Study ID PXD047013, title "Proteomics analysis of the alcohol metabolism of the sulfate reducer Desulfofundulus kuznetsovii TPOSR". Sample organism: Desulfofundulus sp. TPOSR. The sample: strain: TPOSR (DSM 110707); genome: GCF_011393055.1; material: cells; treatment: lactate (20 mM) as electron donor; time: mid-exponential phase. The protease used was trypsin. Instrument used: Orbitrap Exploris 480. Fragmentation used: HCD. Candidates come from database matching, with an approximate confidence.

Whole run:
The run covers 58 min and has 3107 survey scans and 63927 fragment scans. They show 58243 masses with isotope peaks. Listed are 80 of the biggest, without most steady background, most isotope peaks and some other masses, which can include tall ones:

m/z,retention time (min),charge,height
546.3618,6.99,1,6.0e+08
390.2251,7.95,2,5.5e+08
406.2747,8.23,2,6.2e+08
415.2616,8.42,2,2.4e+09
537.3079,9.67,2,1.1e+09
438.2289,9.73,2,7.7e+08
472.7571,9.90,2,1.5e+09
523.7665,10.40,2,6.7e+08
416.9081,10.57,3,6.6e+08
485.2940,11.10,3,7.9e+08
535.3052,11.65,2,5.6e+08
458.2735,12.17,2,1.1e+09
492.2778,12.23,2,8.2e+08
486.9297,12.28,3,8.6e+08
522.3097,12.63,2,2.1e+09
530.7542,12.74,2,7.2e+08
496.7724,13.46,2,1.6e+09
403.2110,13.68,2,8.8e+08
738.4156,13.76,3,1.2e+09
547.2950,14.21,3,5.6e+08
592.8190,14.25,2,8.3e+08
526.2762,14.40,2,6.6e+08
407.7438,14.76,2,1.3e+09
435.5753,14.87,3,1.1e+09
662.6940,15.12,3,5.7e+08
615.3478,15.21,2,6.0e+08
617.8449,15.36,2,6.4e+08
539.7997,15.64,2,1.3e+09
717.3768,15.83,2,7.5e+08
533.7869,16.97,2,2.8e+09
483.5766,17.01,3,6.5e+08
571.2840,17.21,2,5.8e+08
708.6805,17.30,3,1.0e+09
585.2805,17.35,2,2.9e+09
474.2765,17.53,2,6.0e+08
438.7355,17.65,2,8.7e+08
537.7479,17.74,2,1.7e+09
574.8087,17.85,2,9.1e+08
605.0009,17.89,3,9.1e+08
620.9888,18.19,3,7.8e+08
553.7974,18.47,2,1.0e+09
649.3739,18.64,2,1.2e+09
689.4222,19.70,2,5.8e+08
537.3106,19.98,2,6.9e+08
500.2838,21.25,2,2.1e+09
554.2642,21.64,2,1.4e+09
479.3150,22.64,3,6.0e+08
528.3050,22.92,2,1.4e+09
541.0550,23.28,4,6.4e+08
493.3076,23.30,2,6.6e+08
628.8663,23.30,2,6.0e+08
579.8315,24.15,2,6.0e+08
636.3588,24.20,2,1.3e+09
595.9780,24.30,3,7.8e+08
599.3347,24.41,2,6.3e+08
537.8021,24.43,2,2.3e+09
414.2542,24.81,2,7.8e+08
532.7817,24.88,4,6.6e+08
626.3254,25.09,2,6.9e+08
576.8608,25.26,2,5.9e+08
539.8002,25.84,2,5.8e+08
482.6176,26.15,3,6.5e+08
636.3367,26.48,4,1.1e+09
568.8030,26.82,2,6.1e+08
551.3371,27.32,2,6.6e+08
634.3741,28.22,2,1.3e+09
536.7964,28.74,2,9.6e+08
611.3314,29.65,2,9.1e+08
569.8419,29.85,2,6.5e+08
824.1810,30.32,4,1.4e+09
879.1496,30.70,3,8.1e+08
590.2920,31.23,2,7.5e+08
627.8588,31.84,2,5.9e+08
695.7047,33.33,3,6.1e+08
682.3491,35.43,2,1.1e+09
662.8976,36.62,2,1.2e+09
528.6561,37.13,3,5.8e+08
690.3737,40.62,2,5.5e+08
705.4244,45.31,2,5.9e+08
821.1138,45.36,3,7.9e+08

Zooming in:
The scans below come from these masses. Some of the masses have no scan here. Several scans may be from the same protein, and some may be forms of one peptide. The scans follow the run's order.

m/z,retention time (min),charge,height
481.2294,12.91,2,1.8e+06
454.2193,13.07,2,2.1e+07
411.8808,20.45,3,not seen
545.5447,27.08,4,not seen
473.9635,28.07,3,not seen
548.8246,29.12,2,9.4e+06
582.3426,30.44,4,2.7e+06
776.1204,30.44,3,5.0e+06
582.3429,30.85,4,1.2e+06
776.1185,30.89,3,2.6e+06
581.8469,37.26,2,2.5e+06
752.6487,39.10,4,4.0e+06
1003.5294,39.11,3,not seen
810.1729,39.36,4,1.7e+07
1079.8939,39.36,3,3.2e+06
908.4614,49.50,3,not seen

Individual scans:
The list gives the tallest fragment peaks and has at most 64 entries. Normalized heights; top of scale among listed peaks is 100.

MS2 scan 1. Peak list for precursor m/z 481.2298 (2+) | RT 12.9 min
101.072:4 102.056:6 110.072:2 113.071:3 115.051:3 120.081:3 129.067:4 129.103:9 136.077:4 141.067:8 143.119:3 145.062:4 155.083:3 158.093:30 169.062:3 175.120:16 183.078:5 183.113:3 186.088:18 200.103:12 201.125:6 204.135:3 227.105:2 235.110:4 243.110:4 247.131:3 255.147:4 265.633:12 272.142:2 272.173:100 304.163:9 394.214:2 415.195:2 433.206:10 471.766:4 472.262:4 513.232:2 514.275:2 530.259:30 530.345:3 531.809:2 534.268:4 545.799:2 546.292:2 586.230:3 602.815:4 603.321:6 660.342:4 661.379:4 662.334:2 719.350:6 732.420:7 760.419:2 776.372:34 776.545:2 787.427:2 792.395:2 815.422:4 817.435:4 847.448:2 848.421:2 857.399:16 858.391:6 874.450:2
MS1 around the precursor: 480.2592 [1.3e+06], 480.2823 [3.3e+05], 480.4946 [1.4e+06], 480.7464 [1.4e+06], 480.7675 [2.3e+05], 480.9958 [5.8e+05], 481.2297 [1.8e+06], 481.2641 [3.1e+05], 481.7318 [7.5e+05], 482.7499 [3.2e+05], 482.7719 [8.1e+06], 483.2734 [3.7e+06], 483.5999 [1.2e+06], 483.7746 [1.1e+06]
Peak labels:
101.072 → Imm-Q
115.051 → internal-GG
120.081 → Imm-F
129.067 → internal-AG
158.093 → a2
169.062 → b2-NH3
175.120 → y1
186.088 → b2
243.110 → b3
255.147 → y2-NH3
272.173 → y2
534.268 → y4
662.334 → y5
719.350 → y6
776.372 → y7
Proposed peptide: NAGGQFDPR [99%]

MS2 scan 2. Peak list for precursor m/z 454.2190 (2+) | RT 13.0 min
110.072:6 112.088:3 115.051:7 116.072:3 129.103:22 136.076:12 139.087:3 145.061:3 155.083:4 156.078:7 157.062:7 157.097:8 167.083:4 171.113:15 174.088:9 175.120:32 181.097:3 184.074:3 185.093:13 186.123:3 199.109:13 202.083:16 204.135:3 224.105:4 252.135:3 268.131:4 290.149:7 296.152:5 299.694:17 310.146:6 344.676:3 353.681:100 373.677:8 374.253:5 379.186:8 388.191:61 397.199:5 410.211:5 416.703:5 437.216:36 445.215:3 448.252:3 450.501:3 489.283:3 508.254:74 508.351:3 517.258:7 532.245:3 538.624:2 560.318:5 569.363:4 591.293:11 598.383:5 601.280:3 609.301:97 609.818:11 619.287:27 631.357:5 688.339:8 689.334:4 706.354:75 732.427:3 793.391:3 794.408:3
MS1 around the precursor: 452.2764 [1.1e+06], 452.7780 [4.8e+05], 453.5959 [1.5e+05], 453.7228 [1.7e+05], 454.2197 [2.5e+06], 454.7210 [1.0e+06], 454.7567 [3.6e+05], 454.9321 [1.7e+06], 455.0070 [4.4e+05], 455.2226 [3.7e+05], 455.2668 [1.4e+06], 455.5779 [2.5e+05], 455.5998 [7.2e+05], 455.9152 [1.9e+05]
Peak labels:
112.088 → Imm-R-NH3
115.051 → b2
145.061 → internal-GS
157.097 → internal-SP-CO
167.083 → internal-SP-H2O
171.113 → internal-PT-CO
174.088 → a3
175.120 → y1
181.097 → internal-PT-H2O
184.074 → b3-H2O
185.093 → internal-SP
199.109 → internal-PT
202.083 → b3
290.149 → y2
296.152 → y5-H2O^2
344.676 → y6-H2O^2
353.681 → y6^2
388.191 → y7-H2O^2
397.199 → y7^2
416.703 → y8-H2O^2
437.216 → y3
445.215 → precursor-H2O^2
508.254 → y4
532.245 → internal-PTAFD
591.293 → y5-H2O
609.301 → y5
688.339 → y6-H2O
689.334 → y6-NH3
706.354 → y6
793.391 → y7
Proposed peptide: GGSPTAFDR [99%]

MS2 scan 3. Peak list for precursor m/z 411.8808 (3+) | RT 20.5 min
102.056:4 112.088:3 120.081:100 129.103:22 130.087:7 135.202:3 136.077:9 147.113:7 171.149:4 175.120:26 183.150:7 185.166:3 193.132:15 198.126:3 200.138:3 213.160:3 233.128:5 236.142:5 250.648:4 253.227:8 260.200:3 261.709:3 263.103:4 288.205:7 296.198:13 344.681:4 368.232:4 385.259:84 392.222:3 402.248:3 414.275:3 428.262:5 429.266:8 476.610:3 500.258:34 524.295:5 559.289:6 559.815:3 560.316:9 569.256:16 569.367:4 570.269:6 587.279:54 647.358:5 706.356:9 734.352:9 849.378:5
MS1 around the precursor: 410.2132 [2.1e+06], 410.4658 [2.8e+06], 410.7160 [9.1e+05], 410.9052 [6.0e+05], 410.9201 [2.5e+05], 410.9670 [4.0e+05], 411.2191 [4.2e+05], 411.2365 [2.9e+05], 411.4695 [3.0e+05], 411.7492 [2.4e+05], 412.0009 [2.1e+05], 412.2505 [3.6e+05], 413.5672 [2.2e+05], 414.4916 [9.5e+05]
Peak labels:
102.056 → Imm-E
112.088 → Imm-R-NH3
120.081 → Imm-F
175.120 → y1
193.132 → y3^2
250.648 → y4^2
263.103 → internal-FD
288.205 → y2
368.232 → y3-NH3
385.259 → y3
559.289 → a5
587.279 → b5
647.358 → y5
706.356 → a6
734.352 → b6
849.378 → b7
Proposed peptide: RVEDSFDPIR [99%]

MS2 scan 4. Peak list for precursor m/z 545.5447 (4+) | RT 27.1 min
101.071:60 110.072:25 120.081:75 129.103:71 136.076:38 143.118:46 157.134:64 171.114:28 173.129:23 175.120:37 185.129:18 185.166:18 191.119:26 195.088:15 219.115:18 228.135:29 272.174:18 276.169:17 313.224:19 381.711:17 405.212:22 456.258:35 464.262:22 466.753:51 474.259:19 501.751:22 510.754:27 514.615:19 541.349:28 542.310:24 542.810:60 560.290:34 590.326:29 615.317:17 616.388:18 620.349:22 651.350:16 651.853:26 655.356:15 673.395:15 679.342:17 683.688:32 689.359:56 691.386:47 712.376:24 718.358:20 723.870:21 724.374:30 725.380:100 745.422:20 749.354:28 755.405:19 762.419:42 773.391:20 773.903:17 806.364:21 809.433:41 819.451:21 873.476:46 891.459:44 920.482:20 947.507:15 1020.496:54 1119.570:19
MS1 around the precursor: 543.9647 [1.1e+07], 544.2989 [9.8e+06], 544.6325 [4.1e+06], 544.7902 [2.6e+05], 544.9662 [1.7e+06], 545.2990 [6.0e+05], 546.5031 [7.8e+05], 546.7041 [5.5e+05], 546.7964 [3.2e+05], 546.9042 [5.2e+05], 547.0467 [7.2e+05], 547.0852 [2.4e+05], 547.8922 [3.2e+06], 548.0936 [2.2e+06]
Peak labels:
101.071 → Imm-Q
110.072 → Imm-H
143.118 → a2
171.114 → b2
175.120 → y1
228.135 → b3
276.169 → y2
381.711 → y7^2
405.212 → y3
501.751 → y9-H2O^2
510.754 → y9^2
560.290 → y10^2
590.326 → y5
615.317 → y11-H2O^2
651.350 → y18^3
679.342 → y12-H2O^2
689.359 → y20^3
691.386 → y6
723.870 → y13^2
724.374 → y13^2 isotope
762.419 → y7
773.391 → y14^2
891.459 → y8
1020.496 → y9
1119.570 → y10
Proposed peptide: LGGIGHVVAQQVEEATGKETR [99%]

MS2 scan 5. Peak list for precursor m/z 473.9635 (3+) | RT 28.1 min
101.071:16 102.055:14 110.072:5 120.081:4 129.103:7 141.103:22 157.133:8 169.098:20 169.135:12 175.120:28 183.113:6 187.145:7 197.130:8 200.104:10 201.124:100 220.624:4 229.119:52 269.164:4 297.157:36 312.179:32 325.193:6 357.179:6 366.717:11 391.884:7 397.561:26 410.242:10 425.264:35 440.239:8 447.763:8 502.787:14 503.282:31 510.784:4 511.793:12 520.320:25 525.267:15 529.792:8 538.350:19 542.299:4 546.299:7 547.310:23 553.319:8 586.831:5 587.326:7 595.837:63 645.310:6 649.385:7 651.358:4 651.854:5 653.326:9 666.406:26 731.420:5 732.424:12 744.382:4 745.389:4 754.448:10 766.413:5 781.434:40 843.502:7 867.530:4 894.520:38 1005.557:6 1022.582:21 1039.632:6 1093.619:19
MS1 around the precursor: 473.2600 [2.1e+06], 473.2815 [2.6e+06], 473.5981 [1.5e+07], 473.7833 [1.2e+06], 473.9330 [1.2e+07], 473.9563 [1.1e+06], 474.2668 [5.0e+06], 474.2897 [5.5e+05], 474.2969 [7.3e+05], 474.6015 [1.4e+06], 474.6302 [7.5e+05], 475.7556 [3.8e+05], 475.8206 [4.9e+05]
Peak labels:
102.055 → Imm-E
157.133 → a2
175.120 → y1
520.320 → y9^2
666.406 → y12-NH3^2
754.448 → y6-H2O
843.502 → y7
1022.582 → y9-NH3
1039.632 → y9
Proposed peptide: ALPVPVAINELKR [90%]
Probably mixed in: VEPAQLDQLLHR, charge 3, m/z 473.60; its peaks: b2 229.119, y2 312.179, y3 425.264, b5 525.267, y4 538.350, y6 781.434, y7 894.520, y9 1093.619

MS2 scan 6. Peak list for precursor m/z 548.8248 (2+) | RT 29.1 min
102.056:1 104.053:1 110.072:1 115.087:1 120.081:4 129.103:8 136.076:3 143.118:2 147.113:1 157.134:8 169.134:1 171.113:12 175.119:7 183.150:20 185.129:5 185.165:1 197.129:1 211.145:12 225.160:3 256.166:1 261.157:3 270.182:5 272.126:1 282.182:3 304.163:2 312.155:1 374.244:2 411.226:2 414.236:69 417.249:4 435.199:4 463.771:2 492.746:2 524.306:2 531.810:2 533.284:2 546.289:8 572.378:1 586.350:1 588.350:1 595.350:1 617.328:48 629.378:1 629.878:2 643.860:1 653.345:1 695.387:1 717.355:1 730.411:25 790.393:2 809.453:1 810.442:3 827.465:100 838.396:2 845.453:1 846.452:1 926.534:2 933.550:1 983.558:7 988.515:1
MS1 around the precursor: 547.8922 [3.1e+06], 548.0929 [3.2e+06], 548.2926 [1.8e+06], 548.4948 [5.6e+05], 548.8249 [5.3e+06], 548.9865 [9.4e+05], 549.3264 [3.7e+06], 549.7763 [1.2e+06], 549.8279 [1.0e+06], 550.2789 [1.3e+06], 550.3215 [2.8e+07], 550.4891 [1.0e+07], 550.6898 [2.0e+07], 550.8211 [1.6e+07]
Peak labels:
102.056 → Imm-E
129.103 → y1-H2O
143.118 → a2
147.113 → y1
169.134 → internal-VP-CO
171.113 → b2
197.129 → internal-VP
261.157 → y2
270.182 → b3
374.244 → y3
414.236 → y7^2
463.771 → y8^2
730.411 → y6
809.453 → y7-H2O
810.442 → y7-NH3
827.465 → y7
926.534 → y8
983.558 → y9
Proposed peptide: IGVPENILNK [99%]

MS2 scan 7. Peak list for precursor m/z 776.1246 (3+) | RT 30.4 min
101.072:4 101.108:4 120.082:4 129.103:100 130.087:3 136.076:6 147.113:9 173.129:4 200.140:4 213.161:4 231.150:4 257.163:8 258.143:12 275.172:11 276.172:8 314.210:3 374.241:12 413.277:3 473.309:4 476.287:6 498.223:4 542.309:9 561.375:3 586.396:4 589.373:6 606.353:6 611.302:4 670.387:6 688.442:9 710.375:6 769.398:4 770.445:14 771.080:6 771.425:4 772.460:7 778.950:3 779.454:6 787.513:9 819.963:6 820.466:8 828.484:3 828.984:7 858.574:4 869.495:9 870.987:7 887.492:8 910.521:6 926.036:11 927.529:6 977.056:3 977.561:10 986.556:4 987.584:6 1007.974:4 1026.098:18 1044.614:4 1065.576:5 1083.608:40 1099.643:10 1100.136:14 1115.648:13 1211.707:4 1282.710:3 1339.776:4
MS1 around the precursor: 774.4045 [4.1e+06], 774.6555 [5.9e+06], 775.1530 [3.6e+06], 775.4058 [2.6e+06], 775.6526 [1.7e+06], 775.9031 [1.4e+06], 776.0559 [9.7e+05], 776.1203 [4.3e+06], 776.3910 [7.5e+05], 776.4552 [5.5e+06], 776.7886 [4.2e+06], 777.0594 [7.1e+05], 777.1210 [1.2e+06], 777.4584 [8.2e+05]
Peak labels:
101.072 → Imm-Q
101.108 → a1
120.082 → Imm-F
129.103 → y1-H2O
130.087 → y1-NH3
147.113 → y1
200.140 → internal-AK
213.161 → internal-IV
257.163 → y2-H2O
258.143 → y2-NH3
275.172 → y2
276.172 → b2
314.210 → internal-SII
374.241 → y3
413.277 → internal-SIIV
473.309 → y4
476.287 → b4
498.223 → internal-PVDGE
542.309 → y10^2
561.375 → a5
586.396 → y5
589.373 → b5
606.353 → y11^2
670.387 → y13^2
688.442 → b6
770.445 → precursor-NH3^3
772.460 → y7
787.513 → b7
819.963 → y16^2
820.466 → y16^2 isotope
869.495 → y17^2
870.987 → b17^2
887.492 → y8
926.036 → y18^2
927.529 → b18^2
977.056 → b19^2
986.556 → y9
987.584 → b9
1026.098 → y20^2
1044.614 → b10
1083.608 → y10
1099.643 → y21^2
1100.136 → y21^2 isotope
1115.648 → b11
1211.707 → y11
1339.776 → y13
Proposed peptide: KFSIIVVAEGAKPVDGELVVQK [99%]

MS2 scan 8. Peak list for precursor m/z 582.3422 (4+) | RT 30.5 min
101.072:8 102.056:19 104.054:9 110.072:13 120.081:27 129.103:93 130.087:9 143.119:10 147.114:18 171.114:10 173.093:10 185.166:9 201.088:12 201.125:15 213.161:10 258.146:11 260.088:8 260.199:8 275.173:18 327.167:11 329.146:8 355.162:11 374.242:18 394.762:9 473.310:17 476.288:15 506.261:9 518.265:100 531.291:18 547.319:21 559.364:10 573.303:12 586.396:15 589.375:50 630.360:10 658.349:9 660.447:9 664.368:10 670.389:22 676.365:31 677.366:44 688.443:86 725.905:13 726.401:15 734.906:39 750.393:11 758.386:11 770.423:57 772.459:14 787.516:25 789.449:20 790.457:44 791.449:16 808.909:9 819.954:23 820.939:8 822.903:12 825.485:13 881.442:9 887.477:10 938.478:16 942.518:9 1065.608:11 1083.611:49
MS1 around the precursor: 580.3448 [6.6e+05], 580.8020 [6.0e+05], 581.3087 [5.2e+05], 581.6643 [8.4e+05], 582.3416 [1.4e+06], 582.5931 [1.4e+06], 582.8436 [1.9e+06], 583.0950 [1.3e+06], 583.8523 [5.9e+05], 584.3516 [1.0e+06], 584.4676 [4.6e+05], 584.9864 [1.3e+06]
The same neutral mass as scan 7, at another charge and at about the same time. Recurring here: scan 7's y3, y4, y5, y7, y8, y10, y13^2 and y16^2.
Peak labels:
101.072 → Imm-Q
102.056 → Imm-E
120.081 → Imm-F
129.103 → y1-H2O
130.087 → y1-NH3
143.119 → internal-VA-CO
147.114 → y1
171.114 → internal-VA
173.093 → internal-AE-CO
185.166 → internal-IV-CO
201.088 → internal-AE
201.125 → internal-SI
213.161 → internal-IV
258.146 → y2-NH3
275.173 → y2
329.146 → internal-AEGA
374.242 → y3
473.310 → y4
476.288 → b4
586.396 → y5
589.375 → b5
660.447 → a6
670.389 → y13^2
688.443 → b6
725.905 → y14-H2O^2
726.401 → y14-NH3^2
734.906 → y14^2
770.423 → y15^2
772.459 → y7
787.516 → b7
819.954 → y16^2
887.477 → y8
1065.608 → y10-H2O
1083.611 → y10
Proposed peptide: KFSIIVVAEGAKPVDGELVVQK [99%]

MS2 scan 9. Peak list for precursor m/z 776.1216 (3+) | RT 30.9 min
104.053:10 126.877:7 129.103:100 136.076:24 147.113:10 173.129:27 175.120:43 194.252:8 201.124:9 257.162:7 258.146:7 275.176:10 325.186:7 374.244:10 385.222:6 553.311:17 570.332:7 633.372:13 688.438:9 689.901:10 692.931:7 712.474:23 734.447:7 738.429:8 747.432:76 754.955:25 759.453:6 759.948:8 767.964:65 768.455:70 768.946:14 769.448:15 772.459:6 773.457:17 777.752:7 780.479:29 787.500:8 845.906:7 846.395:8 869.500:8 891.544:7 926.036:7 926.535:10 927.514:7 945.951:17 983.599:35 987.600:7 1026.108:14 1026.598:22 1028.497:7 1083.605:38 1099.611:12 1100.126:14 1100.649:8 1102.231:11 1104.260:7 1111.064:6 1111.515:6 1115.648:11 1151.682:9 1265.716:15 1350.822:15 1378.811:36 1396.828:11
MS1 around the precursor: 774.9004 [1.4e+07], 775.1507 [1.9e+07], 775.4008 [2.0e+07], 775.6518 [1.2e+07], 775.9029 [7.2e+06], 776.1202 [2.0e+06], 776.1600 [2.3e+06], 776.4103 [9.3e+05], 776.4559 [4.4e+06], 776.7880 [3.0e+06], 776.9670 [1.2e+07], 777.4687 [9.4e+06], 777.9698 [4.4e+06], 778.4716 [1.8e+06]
The same neutral mass as scan 8, at another charge and at about the same time. Recurring here: scan 8's b6, b7, y1, y2, y3, y7 and y10.
Peak labels:
129.103 → y1-H2O
147.113 → y1
257.162 → y2-H2O
258.146 → y2-NH3
275.176 → y2
374.244 → y3
688.438 → b6
768.946 → b15-H2O^2
769.448 → b15-NH3^2
772.459 → y7
787.500 → b7
869.500 → y17^2
926.036 → y18^2
926.535 → y18^2 isotope
927.514 → b18^2
987.600 → b9
1026.108 → y20^2
1026.598 → b20^2
1083.605 → y10
1099.611 → y21^2
1115.648 → b11
1265.716 → y12-NH3
Proposed peptide: KFSIIVVAEGAKPVDGELVVQK [99%]

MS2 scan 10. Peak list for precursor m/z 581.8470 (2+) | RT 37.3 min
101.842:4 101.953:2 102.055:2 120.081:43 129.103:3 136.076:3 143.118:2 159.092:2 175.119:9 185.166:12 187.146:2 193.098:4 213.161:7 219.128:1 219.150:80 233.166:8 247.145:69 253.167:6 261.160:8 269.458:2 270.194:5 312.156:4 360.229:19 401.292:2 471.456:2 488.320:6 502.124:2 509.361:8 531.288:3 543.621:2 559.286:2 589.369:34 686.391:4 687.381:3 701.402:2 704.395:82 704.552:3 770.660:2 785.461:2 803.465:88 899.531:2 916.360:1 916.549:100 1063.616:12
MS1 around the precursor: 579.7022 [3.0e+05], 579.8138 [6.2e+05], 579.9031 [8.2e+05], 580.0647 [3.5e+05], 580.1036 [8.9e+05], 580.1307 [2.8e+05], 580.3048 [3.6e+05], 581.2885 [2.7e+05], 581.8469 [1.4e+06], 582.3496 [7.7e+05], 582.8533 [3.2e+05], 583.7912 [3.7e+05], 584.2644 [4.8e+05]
Peak labels:
120.081 → Imm-F
175.119 → y1
185.166 → internal-LV-CO
213.161 → internal-LV
219.150 → a2
233.166 → internal-FL-CO
247.145 → b2
261.160 → internal-FL
270.194 → y2-H2O
360.229 → b3
401.292 → y3
488.320 → y4
589.369 → y5
686.391 → y6-H2O
704.395 → y6
785.461 → y7-H2O
803.465 → y7
899.531 → y8-NH3
916.549 → y8
1063.616 → y9
Proposed peptide: VFLVDTSILR [99%]

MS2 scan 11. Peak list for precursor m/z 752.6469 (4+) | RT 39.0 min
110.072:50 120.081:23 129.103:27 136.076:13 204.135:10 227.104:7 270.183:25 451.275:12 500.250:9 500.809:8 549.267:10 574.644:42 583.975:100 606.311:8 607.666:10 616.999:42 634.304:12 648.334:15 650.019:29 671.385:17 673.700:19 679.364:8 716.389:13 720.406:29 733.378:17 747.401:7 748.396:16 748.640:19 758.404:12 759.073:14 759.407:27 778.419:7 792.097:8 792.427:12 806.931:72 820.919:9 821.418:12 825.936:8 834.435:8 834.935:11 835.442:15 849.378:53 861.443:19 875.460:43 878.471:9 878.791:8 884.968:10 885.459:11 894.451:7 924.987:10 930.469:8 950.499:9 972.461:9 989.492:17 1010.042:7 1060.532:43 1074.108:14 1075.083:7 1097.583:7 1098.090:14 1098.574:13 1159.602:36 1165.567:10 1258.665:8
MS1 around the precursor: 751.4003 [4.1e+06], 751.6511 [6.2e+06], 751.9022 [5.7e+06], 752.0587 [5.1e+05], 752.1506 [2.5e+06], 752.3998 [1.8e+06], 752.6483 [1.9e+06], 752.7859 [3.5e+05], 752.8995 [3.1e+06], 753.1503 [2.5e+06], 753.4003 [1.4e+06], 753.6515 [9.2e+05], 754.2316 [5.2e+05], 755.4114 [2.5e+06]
Peak labels:
110.072 → Imm-H
120.081 → Imm-F
129.103 → y1-H2O
204.135 → y2
270.183 → internal-VVA
500.250 → b4
583.975 → b16^3
616.999 → b17^3
634.304 → y6
650.019 → b18^3
673.700 → b19^3
716.389 → b20^3
720.406 → y21^3
733.378 → y7
748.396 → precursor-NH3^4
748.640 → precursor-NH3^4 isotope
759.073 → b21^3
759.407 → b21^3 isotope
778.419 → b14^2
792.097 → b22^3
792.427 → b22^3 isotope
806.931 → b15^2
849.378 → b7
861.443 → y8
875.460 → b16^2
924.987 → b17^2
972.461 → y9-NH3
989.492 → y9
1010.042 → b19^2
1060.532 → y10
1159.602 → y11
1258.665 → y12
Proposed peptide: RVEDSFDPIRLGGIGHVVAQQVEEATGK [90%]

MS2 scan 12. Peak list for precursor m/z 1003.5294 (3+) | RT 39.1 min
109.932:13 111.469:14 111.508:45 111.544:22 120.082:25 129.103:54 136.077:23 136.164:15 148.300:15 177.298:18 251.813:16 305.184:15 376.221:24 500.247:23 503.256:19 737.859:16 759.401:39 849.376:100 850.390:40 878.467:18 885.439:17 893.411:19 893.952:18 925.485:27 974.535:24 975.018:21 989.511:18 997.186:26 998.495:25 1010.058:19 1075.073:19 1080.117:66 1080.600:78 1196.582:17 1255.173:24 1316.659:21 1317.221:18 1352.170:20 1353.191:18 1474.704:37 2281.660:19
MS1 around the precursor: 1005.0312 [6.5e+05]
Peak labels:
120.082 → Imm-F
129.103 → y1-H2O
305.184 → y3
376.221 → y4
500.247 → b4
849.376 → b7
974.535 → b18^2
975.018 → y19^2
997.186 → precursor-H2O^3
1010.058 → b19^2
1080.117 → y21^2
1316.659 → b24^2
1352.170 → b25^2
Proposed peptide: RVEDSFDPIRLGGIGHVVAQQVEEATGK at M+1 [85%]

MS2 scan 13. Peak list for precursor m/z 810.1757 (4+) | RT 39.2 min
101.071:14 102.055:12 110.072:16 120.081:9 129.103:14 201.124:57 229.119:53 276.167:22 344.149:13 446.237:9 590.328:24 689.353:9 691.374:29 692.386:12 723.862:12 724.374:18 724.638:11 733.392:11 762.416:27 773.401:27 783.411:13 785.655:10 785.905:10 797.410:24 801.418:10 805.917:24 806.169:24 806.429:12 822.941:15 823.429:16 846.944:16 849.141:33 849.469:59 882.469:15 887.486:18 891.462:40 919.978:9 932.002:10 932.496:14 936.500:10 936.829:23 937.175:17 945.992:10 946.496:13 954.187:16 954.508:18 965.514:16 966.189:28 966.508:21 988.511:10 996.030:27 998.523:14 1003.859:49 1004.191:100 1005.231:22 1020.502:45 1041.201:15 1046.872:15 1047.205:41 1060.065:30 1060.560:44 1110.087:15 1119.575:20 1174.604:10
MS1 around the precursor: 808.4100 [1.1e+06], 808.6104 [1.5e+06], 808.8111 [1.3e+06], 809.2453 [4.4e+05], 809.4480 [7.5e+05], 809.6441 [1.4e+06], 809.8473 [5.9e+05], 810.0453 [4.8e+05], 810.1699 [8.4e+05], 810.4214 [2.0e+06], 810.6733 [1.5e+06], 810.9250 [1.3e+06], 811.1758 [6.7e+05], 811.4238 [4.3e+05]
Compared with scan 4, the neutral mass is about 1058.52 Da heavier. Recurring here: that scan's y6, y7, y8, y9, y10, y13^2, y14^2 and y20^3.
Peak labels:
101.071 → Imm-Q
102.055 → Imm-E
110.072 → Imm-H
120.081 → Imm-F
201.124 → a2
229.119 → b2
276.167 → y2
344.149 → b3
446.237 → y8^2
590.328 → y5
689.353 → y20^3
691.374 → y6
723.862 → y13^2
762.416 → y7
773.401 → y14^2
797.410 → b15^2
805.917 → precursor-NH3^4
806.169 → precursor-NH3^4 isotope
822.941 → y15^2
846.944 → b16^2
849.141 → y24^3
849.469 → y24^3 isotope
882.469 → y16-H2O^2
887.486 → y25^3
891.462 → y8
919.978 → y17^2
932.002 → b18^2
932.496 → b18^2 isotope
936.500 → y26^3
936.829 → y26^3 isotope
965.514 → y27^3
996.030 → b19^2
1003.859 → y28^3
1004.191 → y28^3 isotope
1020.502 → y9
1046.872 → y29^3
1047.205 → y29^3 isotope
1060.065 → b20^2
1060.560 → b20^2 isotope
1119.575 → y10
Proposed peptide: VEDSFDPIRLGGIGHVVAQQVEEATGKETR [99%]

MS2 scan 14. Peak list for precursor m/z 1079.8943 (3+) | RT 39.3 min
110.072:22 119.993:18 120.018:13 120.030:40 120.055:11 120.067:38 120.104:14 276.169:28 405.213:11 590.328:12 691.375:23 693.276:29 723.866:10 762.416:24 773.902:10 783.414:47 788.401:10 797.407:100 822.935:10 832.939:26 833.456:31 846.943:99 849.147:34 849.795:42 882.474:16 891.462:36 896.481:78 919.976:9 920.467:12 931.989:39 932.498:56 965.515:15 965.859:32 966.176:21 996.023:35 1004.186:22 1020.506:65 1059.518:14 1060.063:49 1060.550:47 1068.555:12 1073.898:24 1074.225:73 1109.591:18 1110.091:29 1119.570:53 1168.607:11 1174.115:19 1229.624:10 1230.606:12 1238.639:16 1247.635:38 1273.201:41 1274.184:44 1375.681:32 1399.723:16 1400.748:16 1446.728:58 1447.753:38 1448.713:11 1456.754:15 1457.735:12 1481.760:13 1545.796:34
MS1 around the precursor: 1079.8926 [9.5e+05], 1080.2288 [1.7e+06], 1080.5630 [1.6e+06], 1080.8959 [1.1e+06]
The same neutral mass as scan 13, at another charge and at about the same time. Shared peaks include scan 13's y7, y8, y9, y10, y13^2, y15^2, y17^2 and y27^3.
Peak labels:
110.072 → Imm-H
276.169 → y2
405.213 → y3
590.328 → y5
691.375 → y6
693.276 → b6
723.866 → y13^2
762.416 → y7
788.401 → b15-H2O^2
797.407 → b15^2
822.935 → y15^2
846.943 → b16^2
891.462 → y8
896.481 → b17^2
919.976 → y17^2
931.989 → b18^2
932.498 → b18^2 isotope
965.515 → y27^3
996.023 → b19^2
1020.506 → y9
1059.518 → b9
1060.063 → b20^2
1073.898 → precursor-H2O^3
1074.225 → precursor-NH3^3
1109.591 → b21^2
1110.091 → b21^2 isotope
1119.570 → y10
1174.115 → b22^2
1229.624 → b11
1230.606 → y11-NH3
1238.639 → b23^2
1247.635 → y11
1273.201 → y24^2
1375.681 → y12
1399.723 → b13
1446.728 → y13
1456.754 → b14
1481.760 → b28^2
1545.796 → y14
Proposed peptide: VEDSFDPIRLGGIGHVVAQQVEEATGKETR [99%]

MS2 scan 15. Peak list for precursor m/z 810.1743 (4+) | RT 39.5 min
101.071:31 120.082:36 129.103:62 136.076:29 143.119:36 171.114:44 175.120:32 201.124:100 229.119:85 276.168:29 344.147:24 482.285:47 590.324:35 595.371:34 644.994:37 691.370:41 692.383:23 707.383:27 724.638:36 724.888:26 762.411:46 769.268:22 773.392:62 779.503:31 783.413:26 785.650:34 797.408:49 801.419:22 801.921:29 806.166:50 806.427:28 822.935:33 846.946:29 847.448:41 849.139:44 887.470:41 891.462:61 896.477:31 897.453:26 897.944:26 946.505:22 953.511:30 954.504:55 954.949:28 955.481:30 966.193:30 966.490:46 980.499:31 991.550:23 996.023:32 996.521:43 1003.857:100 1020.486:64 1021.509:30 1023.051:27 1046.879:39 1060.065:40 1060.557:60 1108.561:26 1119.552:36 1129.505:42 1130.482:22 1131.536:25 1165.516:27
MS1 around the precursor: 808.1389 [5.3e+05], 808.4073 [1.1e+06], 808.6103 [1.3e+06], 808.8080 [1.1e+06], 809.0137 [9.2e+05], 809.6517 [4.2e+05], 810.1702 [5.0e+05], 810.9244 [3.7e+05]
The same precursor as scan 13 and at about the same time. The peaks in common include that scan's y9, y10, y14^2, y15^2, y24^3, y25^3, y28^3 and y29^3.
Peak labels:
101.071 → Imm-Q
120.082 → Imm-F
143.119 → internal-LG-CO
171.114 → internal-LG
175.120 → y1
201.124 → a2
229.119 → b2
276.168 → y2
344.147 → b3
590.324 → y5
691.370 → y6
762.411 → y7
773.392 → y14^2
797.408 → b15^2
822.935 → y15^2
846.946 → b16^2
847.448 → b16^2 isotope
849.139 → y24^3
887.470 → y25^3
891.462 → y8
896.477 → b17^2
996.023 → b19^2
996.521 → y19-NH3^2
1003.857 → y28^3
1020.486 → y9
1046.879 → y29^3
1060.065 → b20^2
1060.557 → b20^2 isotope
1119.552 → y10
Proposed peptide: VEDSFDPIRLGGIGHVVAQQVEEATGKETR [99%]

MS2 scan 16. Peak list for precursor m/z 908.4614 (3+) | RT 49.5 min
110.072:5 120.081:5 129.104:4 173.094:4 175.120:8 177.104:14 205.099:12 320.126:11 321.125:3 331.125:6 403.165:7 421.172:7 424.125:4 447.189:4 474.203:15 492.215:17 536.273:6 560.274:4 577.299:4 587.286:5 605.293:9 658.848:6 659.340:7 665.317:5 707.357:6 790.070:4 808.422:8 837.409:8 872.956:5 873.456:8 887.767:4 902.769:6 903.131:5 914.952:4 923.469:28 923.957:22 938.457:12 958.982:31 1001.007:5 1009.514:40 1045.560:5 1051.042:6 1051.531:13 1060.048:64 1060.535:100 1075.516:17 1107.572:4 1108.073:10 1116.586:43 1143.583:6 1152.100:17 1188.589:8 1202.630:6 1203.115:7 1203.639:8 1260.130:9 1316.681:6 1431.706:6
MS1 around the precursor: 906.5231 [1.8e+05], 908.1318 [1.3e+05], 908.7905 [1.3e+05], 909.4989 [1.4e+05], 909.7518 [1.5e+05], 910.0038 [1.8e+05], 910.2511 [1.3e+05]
Peak labels:
110.072 → Imm-H
120.081 → Imm-F
173.094 → internal-TA
175.120 → y1
177.104 → a2
205.099 → b2
320.126 → b3
403.165 → b4-H2O
421.172 → b4
474.203 → b5-H2O
492.215 → b5
536.273 → y4
577.299 → a6
587.286 → b6-H2O
605.293 → b6
658.848 → y11^2
665.317 → y5
707.357 → y12-H2O^2
808.422 → y14^2
837.409 → y7
872.956 → y15^2
873.456 → y15^2 isotope
902.769 → precursor-NH3^3
914.952 → y16-NH3^2
923.469 → y16^2
938.457 → y8
958.982 → y17^2
1001.007 → y18-NH3^2
1009.514 → y18^2
1051.042 → y19-H2O^2
1051.531 → y19-NH3^2
1060.048 → y19^2
1075.516 → y9
1107.572 → y20-H2O^2
1108.073 → y20-NH3^2
1116.586 → y20^2
1143.583 → y21-NH3^2
1152.100 → y21^2
1188.589 → y10
1202.630 → y22^2
1260.130 → y23^2
1316.681 → y11
1431.706 → y12
Proposed peptide: GFDTALTTATEALDKLHTTAESHHR [90%]

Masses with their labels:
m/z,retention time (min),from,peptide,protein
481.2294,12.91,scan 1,NAGGQFDPR,HDIG domain-containing protein (A0A1M6A5H9)
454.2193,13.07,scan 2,GGSPTAFDR,pfkA
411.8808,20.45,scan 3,RVEDSFDPIR,pfkA
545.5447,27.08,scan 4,LGGIGHVVAQQVEEATGKETR,pfkA
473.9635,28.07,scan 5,ALPVPVAINELKR,HDIG domain-containing protein (A0A1M6A5H9)
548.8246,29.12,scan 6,IGVPENILNK,HDIG domain-containing protein (A0A1M6A5H9)
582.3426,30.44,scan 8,KFSIIVVAEGAKPVDGELVVQK,pfkA
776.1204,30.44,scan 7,KFSIIVVAEGAKPVDGELVVQK,pfkA
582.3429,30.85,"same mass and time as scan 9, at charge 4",KFSIIVVAEGAKPVDGELVVQK,pfkA
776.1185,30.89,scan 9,KFSIIVVAEGAKPVDGELVVQK,pfkA
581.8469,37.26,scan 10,VFLVDTSILR,HDIG domain-containing protein (A0A1M6A5H9)
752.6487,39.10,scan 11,RVEDSFDPIRLGGIGHVVAQQVEEATGK,pfkA
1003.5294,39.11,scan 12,RVEDSFDPIRLGGIGHVVAQQVEEATGK at M+1,pfkA
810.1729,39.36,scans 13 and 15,VEDSFDPIRLGGIGHVVAQQVEEATGKETR,pfkA
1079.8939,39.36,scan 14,VEDSFDPIRLGGIGHVVAQQVEEATGKETR,pfkA
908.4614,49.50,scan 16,GFDTALTTATEALDKLHTTAESHHR,pfkA

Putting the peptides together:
- Scans 1, 5, 6 and 10: 4 peptides of HDIG domain-containing protein (SAMN02745219_00016, A0A1M6A5H9, Desulfofundulus thermosubterraneus). These scans cover residues 99-108, 203-212 and 294-315 of its 337 residues.
- Scans 2, 3, 4, 7, 8, 9, 11, 12, 13, 14, 15 and 16: 7 peptides of ATP-dependent 6-phosphofructokinase (pfkA, A0A1M6DFJ2, Desulfofundulus thermosubterraneus). These scans cover residues 156-180, 232-284 and 294-302 of its 366 residues.